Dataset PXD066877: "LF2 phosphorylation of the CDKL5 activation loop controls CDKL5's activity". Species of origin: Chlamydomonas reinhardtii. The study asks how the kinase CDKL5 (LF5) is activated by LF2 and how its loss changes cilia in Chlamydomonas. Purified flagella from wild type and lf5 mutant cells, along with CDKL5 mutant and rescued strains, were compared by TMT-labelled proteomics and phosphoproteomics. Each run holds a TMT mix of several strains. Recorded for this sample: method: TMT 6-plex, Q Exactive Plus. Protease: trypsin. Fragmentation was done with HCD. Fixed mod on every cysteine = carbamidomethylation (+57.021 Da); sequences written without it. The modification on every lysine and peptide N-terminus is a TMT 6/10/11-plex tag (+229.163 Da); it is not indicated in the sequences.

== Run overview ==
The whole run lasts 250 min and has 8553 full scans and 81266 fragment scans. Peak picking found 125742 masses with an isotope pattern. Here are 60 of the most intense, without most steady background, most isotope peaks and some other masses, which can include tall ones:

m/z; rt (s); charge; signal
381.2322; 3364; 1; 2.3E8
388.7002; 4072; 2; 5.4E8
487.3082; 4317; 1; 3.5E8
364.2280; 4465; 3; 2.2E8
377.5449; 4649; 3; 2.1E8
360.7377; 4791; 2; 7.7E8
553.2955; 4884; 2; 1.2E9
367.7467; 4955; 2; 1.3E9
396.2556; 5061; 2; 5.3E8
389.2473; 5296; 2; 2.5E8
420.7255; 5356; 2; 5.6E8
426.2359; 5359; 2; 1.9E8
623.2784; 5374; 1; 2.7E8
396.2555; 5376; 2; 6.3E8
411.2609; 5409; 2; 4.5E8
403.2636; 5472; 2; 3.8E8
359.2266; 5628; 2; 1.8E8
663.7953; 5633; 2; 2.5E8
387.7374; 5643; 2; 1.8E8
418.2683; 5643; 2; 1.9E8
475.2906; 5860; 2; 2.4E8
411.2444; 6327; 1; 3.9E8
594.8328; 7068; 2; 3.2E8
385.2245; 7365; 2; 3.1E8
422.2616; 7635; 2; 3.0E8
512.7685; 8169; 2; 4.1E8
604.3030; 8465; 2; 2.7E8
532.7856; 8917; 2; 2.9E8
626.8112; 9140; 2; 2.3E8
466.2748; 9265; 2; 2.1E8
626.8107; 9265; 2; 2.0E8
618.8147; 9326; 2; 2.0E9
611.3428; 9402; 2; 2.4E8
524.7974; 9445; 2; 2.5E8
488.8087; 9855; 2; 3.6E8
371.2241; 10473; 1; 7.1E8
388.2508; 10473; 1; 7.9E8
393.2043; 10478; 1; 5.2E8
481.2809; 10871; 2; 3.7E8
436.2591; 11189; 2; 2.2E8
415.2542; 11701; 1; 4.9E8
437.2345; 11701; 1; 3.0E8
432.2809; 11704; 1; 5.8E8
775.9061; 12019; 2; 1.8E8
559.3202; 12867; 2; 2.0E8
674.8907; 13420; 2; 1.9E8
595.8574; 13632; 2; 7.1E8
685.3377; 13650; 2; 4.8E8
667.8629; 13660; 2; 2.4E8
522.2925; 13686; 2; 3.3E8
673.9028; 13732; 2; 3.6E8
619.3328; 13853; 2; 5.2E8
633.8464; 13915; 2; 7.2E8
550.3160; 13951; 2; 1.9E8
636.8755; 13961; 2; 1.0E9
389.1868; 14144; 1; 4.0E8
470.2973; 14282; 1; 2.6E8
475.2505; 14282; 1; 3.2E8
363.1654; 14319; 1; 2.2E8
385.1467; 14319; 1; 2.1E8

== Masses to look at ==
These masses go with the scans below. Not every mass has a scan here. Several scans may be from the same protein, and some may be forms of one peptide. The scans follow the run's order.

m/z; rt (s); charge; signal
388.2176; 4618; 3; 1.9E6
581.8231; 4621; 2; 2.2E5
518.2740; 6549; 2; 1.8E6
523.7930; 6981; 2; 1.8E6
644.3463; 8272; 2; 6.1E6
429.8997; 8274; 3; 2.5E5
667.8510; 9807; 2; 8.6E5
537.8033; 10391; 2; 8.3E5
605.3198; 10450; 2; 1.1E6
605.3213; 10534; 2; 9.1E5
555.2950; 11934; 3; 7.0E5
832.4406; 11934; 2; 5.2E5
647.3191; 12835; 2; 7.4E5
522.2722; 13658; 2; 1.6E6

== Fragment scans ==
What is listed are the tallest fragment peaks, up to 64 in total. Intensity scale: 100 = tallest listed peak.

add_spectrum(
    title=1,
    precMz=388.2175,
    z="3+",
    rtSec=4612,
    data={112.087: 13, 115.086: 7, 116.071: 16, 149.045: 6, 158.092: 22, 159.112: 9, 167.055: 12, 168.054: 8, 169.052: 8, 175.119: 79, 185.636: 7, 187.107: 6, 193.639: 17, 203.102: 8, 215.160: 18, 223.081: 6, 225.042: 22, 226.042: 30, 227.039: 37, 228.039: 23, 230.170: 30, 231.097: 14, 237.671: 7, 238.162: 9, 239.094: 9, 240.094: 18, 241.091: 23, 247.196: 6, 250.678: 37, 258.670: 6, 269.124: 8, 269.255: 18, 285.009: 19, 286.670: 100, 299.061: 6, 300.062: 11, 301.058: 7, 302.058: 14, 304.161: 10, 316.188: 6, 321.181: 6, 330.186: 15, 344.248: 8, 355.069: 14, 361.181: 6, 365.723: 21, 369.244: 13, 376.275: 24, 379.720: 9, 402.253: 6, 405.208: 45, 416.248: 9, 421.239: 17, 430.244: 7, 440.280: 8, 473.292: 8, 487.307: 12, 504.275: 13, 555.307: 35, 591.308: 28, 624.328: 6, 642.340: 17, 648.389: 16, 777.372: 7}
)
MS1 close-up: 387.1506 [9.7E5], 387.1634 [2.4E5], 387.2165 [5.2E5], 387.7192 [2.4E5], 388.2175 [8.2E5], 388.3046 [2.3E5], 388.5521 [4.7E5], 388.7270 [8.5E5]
Candidate peptides:
* RADSVTER - confident
Protein: Oda5p (ODA5, Q6JIY8)
Ions assigned: 112.09 (imm(R-NH3)); 158.09 (y1-NH3+); 159.11 (internal SV-CO); 175.12 (y1+); 187.11 (internal SV); 193.64 (b1++); 203.10 (internal TE-CO); 230.17 (intact tag); 231.10 (internal TE); 286.67 (b3++); 304.16 (y2+); 321.18 (b4-H2O++); 330.19 (b4++); 379.72 (b5++); 405.21 (y3+); 421.24 (b6-H2O++); 430.24 (b6++); 440.28 (b2-NH3+); 504.28 (y4+); 555.31 (b3-NH3+); 591.31 (y5+); 642.34 (b4-NH3+); 777.37 (y7+)

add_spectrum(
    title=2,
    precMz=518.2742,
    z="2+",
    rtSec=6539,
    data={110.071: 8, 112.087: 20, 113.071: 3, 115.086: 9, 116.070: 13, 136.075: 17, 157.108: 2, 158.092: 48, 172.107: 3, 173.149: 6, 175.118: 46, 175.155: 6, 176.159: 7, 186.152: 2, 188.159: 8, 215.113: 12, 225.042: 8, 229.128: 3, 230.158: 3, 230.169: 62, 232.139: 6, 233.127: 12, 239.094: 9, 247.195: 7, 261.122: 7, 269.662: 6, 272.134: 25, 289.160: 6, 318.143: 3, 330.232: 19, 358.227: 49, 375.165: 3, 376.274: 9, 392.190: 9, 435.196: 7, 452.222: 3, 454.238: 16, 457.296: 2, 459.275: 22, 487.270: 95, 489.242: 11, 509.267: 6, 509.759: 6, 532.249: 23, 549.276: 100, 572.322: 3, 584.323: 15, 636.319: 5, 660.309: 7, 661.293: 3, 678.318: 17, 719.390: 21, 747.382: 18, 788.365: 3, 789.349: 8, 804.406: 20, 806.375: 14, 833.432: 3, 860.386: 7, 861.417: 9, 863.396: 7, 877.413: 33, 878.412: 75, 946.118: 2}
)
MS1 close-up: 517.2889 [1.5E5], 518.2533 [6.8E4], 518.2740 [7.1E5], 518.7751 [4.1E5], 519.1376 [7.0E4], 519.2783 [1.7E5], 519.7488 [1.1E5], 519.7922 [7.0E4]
Candidate peptides:
* QEPYGGR - confident
Protein: Nephrocystin 3-like N-terminal domain-containing protein (CHLRE_13g563700v5, A0A2K3CZ61)
Ions assigned: 112.09 (imm(R-NH3)); 136.08 (imm(Y)); 157.11 (y1-H2O+); 158.09 (y1-NH3+); 175.12 (y1+); 215.11 (y2-NH3+); 230.17 (intact tag); 232.14 (y2+); 233.13 (internal PY-CO); 261.12 (internal PY); 272.13 (y3-NH3+); 289.16 (y3+); 318.14 (internal PYG); 330.23 (a1+); 358.23 (b1+); 375.17 (internal PYGG); 435.20 (y4-NH3+); 452.22 (y4+); 459.28 (a2+); 487.27 (b2+); 509.27 (p-H2O++); 509.76 (p-NH3++); 532.25 (y5-NH3+); 549.28 (y5+); 584.32 (b3+); 660.31 (y6-H2O+); 661.29 (y6-NH3+); 678.32 (y6+); 719.39 (a4+); 747.38 (b4+); 804.41 (b5+)

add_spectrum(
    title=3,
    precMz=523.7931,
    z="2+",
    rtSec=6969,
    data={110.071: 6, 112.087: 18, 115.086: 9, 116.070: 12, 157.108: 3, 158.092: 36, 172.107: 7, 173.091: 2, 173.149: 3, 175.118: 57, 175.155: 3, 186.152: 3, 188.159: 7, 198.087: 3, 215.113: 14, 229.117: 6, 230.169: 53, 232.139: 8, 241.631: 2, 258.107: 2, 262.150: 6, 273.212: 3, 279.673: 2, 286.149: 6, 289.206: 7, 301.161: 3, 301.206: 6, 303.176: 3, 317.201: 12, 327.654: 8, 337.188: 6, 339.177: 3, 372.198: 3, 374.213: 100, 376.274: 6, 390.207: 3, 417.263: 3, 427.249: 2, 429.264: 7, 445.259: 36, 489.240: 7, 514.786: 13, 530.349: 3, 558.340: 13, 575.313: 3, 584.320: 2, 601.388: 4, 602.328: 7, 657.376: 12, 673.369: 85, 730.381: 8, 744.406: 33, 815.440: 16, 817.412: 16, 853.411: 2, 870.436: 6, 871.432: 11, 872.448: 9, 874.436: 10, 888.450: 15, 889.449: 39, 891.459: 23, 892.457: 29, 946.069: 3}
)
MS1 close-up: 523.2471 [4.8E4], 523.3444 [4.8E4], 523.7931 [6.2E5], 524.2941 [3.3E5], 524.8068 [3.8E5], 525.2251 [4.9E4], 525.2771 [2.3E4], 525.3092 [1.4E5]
Candidate peptides:
* SQIDAAGR - likely
* SQLDAAGR - unlikely
The I/L forms fit the peaks equally well.
Protein: Oda5p (ODA5, Q6JIY8)
Ions assigned (first sequence): 112.09 (imm(R-NH3)); 157.11 (y1-H2O+); 158.09 (y1-NH3+); 175.12 (y1+); 215.11 (y2-NH3+); 229.12 (internal ID); 230.17 (intact tag); 232.14 (y2+); 258.11 (internal DAA); 286.15 (y3-NH3+); 289.21 (a1+); 303.18 (y3+); 317.20 (b1+); 374.21 (y4+); 417.26 (a2+); 427.25 (b2-H2O+); 445.26 (b2+); 489.24 (y5+); 514.79 (p-H2O++); 530.35 (a3+); 558.34 (b3+); 602.33 (y6+); 673.37 (b4+); 730.38 (y7+); 744.41 (b5+); 815.44 (b6+)

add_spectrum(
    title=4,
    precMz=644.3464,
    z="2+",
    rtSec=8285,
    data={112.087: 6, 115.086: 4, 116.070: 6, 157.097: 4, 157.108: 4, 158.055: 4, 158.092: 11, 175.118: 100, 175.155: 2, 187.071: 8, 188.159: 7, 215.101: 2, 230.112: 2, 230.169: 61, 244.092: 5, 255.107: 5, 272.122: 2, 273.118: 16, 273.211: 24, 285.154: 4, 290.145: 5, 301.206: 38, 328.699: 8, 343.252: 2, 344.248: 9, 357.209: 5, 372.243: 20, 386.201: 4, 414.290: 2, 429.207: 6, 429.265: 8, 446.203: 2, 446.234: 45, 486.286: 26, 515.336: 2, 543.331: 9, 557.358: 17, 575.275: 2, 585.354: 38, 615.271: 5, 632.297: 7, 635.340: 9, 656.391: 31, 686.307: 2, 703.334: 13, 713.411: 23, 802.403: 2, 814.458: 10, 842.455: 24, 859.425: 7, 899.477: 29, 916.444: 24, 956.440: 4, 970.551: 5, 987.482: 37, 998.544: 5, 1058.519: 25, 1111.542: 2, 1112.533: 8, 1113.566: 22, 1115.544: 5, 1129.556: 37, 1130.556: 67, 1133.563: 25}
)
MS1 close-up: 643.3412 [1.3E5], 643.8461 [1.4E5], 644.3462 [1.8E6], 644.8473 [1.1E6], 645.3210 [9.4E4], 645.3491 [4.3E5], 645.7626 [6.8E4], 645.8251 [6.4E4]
Candidate peptides:
* AAGGVAGEGVDR - confident
Protein: Nephrocystin 3-like N-terminal domain-containing protein (CHLRE_13g563700v5, A0A2K3CZ61)
Ions assigned: 112.09 (imm(R-NH3)); 157.10 (internal GV); 157.11 (y1-H2O+); 158.09 (y1-NH3+); 175.12 (y1+); 187.07 (internal GE); 215.10 (internal VD); 230.17 (intact tag); 244.09 (internal GEG); 272.12 (internal GVD); 273.12 (y2-NH3+); 273.21 (a1+); 285.15 (internal AGGV); 290.15 (y2+); 301.21 (b1+); 344.25 (a2+); 372.24 (b2+); 429.21 (y4-NH3+); 429.27 (b3+); 446.23 (y4+); 486.29 (b4+); 557.36 (a5+); 575.28 (y5+); 585.35 (b5+); 615.27 (y6-NH3+); 632.30 (y6+); 635.34 (p-H2O++); 656.39 (b6+); 686.31 (y7-NH3+); 703.33 (y7+); 713.41 (b7+); 802.40 (y8+); 814.46 (a8+); 842.46 (b8+); 859.43 (y9+); 899.48 (b9+); 916.44 (y10+); 970.55 (a10+); 987.48 (y11+); 998.54 (b10+); 1113.57 (b11+)

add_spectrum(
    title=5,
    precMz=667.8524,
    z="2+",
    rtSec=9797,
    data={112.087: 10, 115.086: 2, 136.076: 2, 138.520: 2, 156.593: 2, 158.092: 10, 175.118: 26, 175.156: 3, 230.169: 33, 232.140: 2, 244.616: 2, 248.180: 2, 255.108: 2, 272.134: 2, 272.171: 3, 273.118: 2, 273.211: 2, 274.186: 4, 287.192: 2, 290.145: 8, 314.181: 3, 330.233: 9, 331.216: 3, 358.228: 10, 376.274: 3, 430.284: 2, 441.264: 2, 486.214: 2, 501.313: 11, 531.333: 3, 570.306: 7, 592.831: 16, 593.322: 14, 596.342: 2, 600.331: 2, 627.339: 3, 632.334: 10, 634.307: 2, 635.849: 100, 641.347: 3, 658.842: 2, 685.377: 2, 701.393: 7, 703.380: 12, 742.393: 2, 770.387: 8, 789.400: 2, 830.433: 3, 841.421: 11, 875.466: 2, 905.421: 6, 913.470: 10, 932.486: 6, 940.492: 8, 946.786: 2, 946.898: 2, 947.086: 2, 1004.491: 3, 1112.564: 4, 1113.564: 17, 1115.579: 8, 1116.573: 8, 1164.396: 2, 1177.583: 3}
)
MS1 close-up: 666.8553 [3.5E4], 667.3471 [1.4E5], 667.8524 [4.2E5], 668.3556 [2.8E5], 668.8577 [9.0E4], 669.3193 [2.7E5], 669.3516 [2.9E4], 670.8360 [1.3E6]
Candidate peptides:
* QM[Oxidation]EAEAVVGR - confident
Protein: Oda5p (ODA5, Q6JIY8)
Ions assigned: 112.09 (imm(R-NH3)); 158.09 (y1-NH3+); 175.12 (y1+); 230.17 (intact tag); 232.14 (y2+); 314.18 (y3-NH3+); 330.23 (a1+); 358.23 (b1+); 441.26 (b2-CH4SO+); 501.31 (y5+); 570.31 (b3-CH4SO+); 634.31 (b3+); 635.85 (p-CH4SO++); 641.35 (b4-CH4SO+); 658.84 (p-H2O++); 701.39 (y7+); 770.39 (b5-CH4SO+); 830.43 (y8+); 841.42 (b6-CH4SO+); 905.42 (b6+); 913.47 (y9-CH4SO+); 940.49 (b7-CH4SO+); 1004.49 (b7+)

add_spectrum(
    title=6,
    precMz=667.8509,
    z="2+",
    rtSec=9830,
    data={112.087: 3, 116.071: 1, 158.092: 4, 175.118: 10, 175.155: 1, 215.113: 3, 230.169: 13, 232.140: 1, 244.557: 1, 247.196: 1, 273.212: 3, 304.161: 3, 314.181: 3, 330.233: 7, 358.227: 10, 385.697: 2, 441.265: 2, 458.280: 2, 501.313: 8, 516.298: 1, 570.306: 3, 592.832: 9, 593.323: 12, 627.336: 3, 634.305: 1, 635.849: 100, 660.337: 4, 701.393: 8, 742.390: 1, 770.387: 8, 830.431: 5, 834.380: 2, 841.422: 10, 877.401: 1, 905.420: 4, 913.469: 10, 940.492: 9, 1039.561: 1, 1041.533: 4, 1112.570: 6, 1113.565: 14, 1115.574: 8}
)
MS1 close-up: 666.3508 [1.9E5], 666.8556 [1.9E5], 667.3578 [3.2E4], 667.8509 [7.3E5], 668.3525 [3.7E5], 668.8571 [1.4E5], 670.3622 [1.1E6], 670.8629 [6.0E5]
Same precursor as scan 5. Shared peaks include scan 5's b1+, b3+, b6+, y1+, y2+, y5+, y7+ and y8+.
Candidate peptides:
* QM[Oxidation]EAEAVVGR - confident
Protein: Oda5p (ODA5, Q6JIY8)
Ions assigned: 112.09 (imm(R-NH3)); 158.09 (y1-NH3+); 175.12 (y1+); 215.11 (y2-NH3+); 230.17 (intact tag); 232.14 (y2+); 314.18 (y3-NH3+); 330.23 (a1+); 358.23 (b1+); 441.27 (b2-CH4SO+); 501.31 (y5+); 570.31 (b3-CH4SO+); 634.31 (b3+); 635.85 (p-CH4SO++); 701.39 (y7+); 770.39 (b5-CH4SO+); 830.43 (y8+); 834.38 (b5+); 841.42 (b6-CH4SO+); 905.42 (b6+); 913.47 (y9-CH4SO+); 940.49 (b7-CH4SO+); 1039.56 (b8-CH4SO+)

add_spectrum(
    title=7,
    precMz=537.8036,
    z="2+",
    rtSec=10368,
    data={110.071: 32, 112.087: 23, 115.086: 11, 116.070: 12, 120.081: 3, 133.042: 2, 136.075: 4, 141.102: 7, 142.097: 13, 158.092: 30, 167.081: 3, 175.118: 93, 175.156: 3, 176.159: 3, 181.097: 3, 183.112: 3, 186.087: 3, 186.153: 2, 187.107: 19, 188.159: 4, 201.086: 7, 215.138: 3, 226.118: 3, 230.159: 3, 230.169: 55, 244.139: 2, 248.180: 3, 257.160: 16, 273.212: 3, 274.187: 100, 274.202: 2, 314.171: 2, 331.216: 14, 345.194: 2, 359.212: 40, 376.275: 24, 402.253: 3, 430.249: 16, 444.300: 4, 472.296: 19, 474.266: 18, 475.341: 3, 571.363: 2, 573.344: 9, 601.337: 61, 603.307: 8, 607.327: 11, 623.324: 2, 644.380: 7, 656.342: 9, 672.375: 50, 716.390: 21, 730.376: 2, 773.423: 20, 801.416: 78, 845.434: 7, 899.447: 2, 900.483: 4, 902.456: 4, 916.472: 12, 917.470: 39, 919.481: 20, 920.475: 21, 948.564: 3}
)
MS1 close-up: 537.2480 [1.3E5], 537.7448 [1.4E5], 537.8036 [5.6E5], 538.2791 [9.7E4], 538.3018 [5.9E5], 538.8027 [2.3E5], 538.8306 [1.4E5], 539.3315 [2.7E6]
Candidate peptides:
* ELEAEVR - probable
Protein: Oda5p (ODA5, Q6JIY8)
Ions assigned: 112.09 (imm(R-NH3)); 158.09 (y1-NH3+); 175.12 (y1+); 201.09 (internal EA); 230.17 (intact tag); 257.16 (y2-NH3+); 274.19 (y2+); 314.17 (internal LEA); 331.22 (a1+); 359.21 (b1+); 444.30 (a2+); 472.30 (b2+); 474.27 (y4+); 573.34 (a3+); 601.34 (b3+); 603.31 (y5+); 644.38 (a4+); 672.38 (b4+); 716.39 (y6+); 773.42 (a5+); 801.42 (b5+); 900.48 (b6+)

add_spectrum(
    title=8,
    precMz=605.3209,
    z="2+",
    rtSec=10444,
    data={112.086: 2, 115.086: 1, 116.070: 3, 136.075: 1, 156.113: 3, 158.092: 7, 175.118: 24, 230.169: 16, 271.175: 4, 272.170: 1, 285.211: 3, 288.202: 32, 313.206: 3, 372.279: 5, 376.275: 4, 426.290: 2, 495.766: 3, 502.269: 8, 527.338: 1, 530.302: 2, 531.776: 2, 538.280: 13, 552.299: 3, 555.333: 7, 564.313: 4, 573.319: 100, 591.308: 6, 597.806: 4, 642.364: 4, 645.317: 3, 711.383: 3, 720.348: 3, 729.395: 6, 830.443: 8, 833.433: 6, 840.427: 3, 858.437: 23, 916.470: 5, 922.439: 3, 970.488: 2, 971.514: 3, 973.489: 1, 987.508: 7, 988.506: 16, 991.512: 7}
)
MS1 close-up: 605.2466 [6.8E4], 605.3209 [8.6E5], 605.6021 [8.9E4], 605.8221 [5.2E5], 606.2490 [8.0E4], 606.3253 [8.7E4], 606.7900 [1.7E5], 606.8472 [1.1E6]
Candidate peptides:
* M[Oxidation]LESSELR - confident
Protein: Nephrocystin 3-like N-terminal domain-containing protein (CHLRE_13g563700v5, A0A2K3CZ61)
Ions assigned: 112.09 (imm(R-NH3)); 158.09 (y1-NH3+); 175.12 (y1+); 230.17 (intact tag); 271.18 (y2-NH3+); 288.20 (y2+); 426.29 (b2-CH4SO+); 555.33 (b3-CH4SO+); 573.32 (p-CH4SO++); 591.31 (y5+); 642.36 (b4-CH4SO+); 720.35 (y6+); 729.40 (b5-CH4SO+); 833.43 (y7+); 858.44 (b6-CH4SO+); 922.44 (b6+)

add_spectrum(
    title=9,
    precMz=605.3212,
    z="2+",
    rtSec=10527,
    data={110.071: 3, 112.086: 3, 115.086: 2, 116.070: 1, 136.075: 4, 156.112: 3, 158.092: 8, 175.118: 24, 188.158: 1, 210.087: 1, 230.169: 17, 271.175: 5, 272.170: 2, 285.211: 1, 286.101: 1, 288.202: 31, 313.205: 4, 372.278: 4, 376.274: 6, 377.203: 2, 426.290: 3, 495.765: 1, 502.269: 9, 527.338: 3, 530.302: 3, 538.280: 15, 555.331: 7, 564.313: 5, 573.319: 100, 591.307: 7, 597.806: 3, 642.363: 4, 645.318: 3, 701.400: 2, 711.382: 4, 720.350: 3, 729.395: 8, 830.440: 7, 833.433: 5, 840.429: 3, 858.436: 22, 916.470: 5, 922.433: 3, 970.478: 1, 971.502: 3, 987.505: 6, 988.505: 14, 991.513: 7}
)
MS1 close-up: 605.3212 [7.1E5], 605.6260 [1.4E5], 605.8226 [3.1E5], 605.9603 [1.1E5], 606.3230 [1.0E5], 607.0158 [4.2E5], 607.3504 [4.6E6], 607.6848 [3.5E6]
The same precursor as scan 8. The peaks in common include that scan's b6+, y1+, y2+, y5+, y6+ and y7+.
Candidate peptides:
* M[Oxidation]LESSELR - confident
Protein: Nephrocystin 3-like N-terminal domain-containing protein (CHLRE_13g563700v5, A0A2K3CZ61)
Ions assigned: 112.09 (imm(R-NH3)); 158.09 (y1-NH3+); 175.12 (y1+); 230.17 (intact tag); 271.18 (y2-NH3+); 288.20 (y2+); 377.20 (b1+); 426.29 (b2-CH4SO+); 555.33 (b3-CH4SO+); 573.32 (p-CH4SO++); 591.31 (y5+); 642.36 (b4-CH4SO+); 720.35 (y6+); 729.40 (b5-CH4SO+); 833.43 (y7+); 858.44 (b6-CH4SO+); 922.43 (b6+)

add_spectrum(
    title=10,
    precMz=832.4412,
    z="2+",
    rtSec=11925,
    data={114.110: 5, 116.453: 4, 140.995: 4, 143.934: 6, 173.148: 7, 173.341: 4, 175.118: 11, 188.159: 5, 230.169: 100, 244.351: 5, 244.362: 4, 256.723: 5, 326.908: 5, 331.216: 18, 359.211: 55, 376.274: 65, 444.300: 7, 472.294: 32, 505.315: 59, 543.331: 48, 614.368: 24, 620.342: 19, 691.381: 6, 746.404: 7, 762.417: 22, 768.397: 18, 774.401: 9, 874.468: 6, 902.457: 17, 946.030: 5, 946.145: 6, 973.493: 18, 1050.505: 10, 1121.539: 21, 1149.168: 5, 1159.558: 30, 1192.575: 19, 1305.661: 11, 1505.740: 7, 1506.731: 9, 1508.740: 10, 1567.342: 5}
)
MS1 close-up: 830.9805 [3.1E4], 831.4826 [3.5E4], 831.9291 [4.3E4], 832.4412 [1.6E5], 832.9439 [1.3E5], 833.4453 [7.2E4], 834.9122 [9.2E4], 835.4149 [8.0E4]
Candidate peptides:
* ELAACQAADEK - confident
Protein: Oda5p (ODA5, Q6JIY8)
Ions assigned: 230.17 (intact tag); 331.22 (a1+); 359.21 (b1+); 376.27 (y1+); 444.30 (a2+); 472.29 (b2+); 505.32 (y2+); 543.33 (b3+); 614.37 (b4+); 620.34 (y3+); 691.38 (y4+); 746.40 (a5+); 762.42 (y5+); 774.40 (b5+); 902.46 (b6+); 973.49 (b7+); 1050.51 (y7+); 1121.54 (y8+); 1159.56 (b9+); 1192.58 (y9+); 1305.66 (y10+)

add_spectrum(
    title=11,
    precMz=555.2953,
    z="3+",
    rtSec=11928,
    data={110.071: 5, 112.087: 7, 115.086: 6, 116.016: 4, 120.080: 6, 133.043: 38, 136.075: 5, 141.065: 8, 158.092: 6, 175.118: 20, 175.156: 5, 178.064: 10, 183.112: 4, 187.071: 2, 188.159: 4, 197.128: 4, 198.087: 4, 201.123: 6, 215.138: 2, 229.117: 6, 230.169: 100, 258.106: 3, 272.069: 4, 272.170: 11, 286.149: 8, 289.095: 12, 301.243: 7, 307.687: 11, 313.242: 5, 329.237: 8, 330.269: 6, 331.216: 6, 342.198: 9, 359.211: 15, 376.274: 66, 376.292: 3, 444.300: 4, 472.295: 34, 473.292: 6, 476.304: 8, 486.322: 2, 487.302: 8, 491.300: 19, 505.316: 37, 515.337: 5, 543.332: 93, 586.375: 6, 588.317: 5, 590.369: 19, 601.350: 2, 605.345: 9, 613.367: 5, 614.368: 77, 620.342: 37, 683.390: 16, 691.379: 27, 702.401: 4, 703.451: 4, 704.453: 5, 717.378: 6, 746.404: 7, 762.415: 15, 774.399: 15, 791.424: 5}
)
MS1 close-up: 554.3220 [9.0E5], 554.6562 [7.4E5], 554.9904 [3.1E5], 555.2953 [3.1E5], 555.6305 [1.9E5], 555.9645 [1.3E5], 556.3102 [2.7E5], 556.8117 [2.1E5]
Same neutral mass as scan 10, at another charge and at about the same time. Shared peaks include scan 10's b3+, b4+, b5+, y1+, y2+, y3+, y4+ and y5+.
Candidate peptides:
* ELAACQAADEK - confident
Protein: Oda5p (ODA5, Q6JIY8)
Ions assigned: 133.04 (imm(C(cam))); 187.07 (internal AD); 230.17 (intact tag); 258.11 (internal AAD); 289.10 (internal CQ); 331.22 (a1+); 359.21 (b1+); 376.27 (y1+); 444.30 (a2+); 472.30 (b2+); 487.30 (y2-H2O+); 505.32 (y2+); 515.34 (a3+); 543.33 (b3+); 586.38 (a4+); 614.37 (b4+); 620.34 (y3+); 691.38 (y4+); 746.40 (a5+); 762.42 (y5+); 774.40 (b5+)

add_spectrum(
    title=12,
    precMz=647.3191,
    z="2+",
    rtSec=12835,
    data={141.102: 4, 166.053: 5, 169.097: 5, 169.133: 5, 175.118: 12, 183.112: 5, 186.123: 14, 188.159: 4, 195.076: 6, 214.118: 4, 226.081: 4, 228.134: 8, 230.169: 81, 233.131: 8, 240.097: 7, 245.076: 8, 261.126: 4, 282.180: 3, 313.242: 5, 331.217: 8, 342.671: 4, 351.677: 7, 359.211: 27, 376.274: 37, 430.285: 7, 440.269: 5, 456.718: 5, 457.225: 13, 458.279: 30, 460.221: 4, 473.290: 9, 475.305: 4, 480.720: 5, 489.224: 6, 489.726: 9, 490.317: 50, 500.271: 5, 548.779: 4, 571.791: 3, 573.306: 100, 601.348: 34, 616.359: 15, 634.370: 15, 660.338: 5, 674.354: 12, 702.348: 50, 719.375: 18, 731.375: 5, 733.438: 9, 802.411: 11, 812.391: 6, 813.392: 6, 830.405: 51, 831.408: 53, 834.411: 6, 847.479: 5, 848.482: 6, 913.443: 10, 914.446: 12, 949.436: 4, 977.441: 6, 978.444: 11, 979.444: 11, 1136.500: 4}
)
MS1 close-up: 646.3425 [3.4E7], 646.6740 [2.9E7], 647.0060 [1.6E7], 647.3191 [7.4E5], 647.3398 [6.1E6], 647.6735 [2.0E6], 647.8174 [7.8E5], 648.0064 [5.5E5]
Candidate peptides:
* DDSLACLDR - likely
Protein: Nephrocystin 3-like N-terminal domain-containing protein (CHLRE_13g563700v5, A0A2K3CZ61), if the peptide is right
Ions assigned: 175.12 (y1+); 230.17 (intact tag); 460.22 (b2+); 660.34 (b4+); 731.38 (b5+); 834.41 (y7+); 949.44 (y8+)

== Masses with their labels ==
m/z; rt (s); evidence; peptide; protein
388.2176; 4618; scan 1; RADSVTER; ODA5
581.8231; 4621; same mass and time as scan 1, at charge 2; RADSVTER; ODA5
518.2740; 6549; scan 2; QEPYGGR; Nephrocystin 3-like N-terminal domain-containing protein (A0A2K3CZ61)
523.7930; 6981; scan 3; SQIDAAGR (I or L uncertain); ODA5
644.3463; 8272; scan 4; AAGGVAGEGVDR; Nephrocystin 3-like N-terminal domain-containing protein (A0A2K3CZ61)
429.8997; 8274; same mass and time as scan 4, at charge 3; AAGGVAGEGVDR; Nephrocystin 3-like N-terminal domain-containing protein (A0A2K3CZ61)
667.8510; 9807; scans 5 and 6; QM[Oxidation]EAEAVVGR; ODA5
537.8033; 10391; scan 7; ELEAEVR; ODA5
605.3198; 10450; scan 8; M[Oxidation]LESSELR; Nephrocystin 3-like N-terminal domain-containing protein (A0A2K3CZ61)
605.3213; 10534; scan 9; M[Oxidation]LESSELR; Nephrocystin 3-like N-terminal domain-containing protein (A0A2K3CZ61)
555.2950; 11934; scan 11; ELAACQAADEK; ODA5
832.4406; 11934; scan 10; ELAACQAADEK; ODA5
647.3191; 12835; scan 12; DDSLACLDR (uncertain); Nephrocystin 3-like N-terminal domain-containing protein (A0A2K3CZ61), if the peptide is right
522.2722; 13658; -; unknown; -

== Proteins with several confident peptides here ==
- Scans 1, 3, 5, 6, 7, 10 and 11: 5 peptides of Oda5p (ODA5, Q6JIY8). These scans cover residues 177-184, 248-258, 353-369 and 387-394 of its 652 residues.
- Scans 2, 4, 8 and 9: 3 peptides of Nephrocystin 3-like N-terminal domain-containing protein (CHLRE_13g563700v5, A0A2K3CZ61). These scans cover residues 210-216, 894-901 and 1737-1748 of its 2328 residues. Scan 12 may belong here too.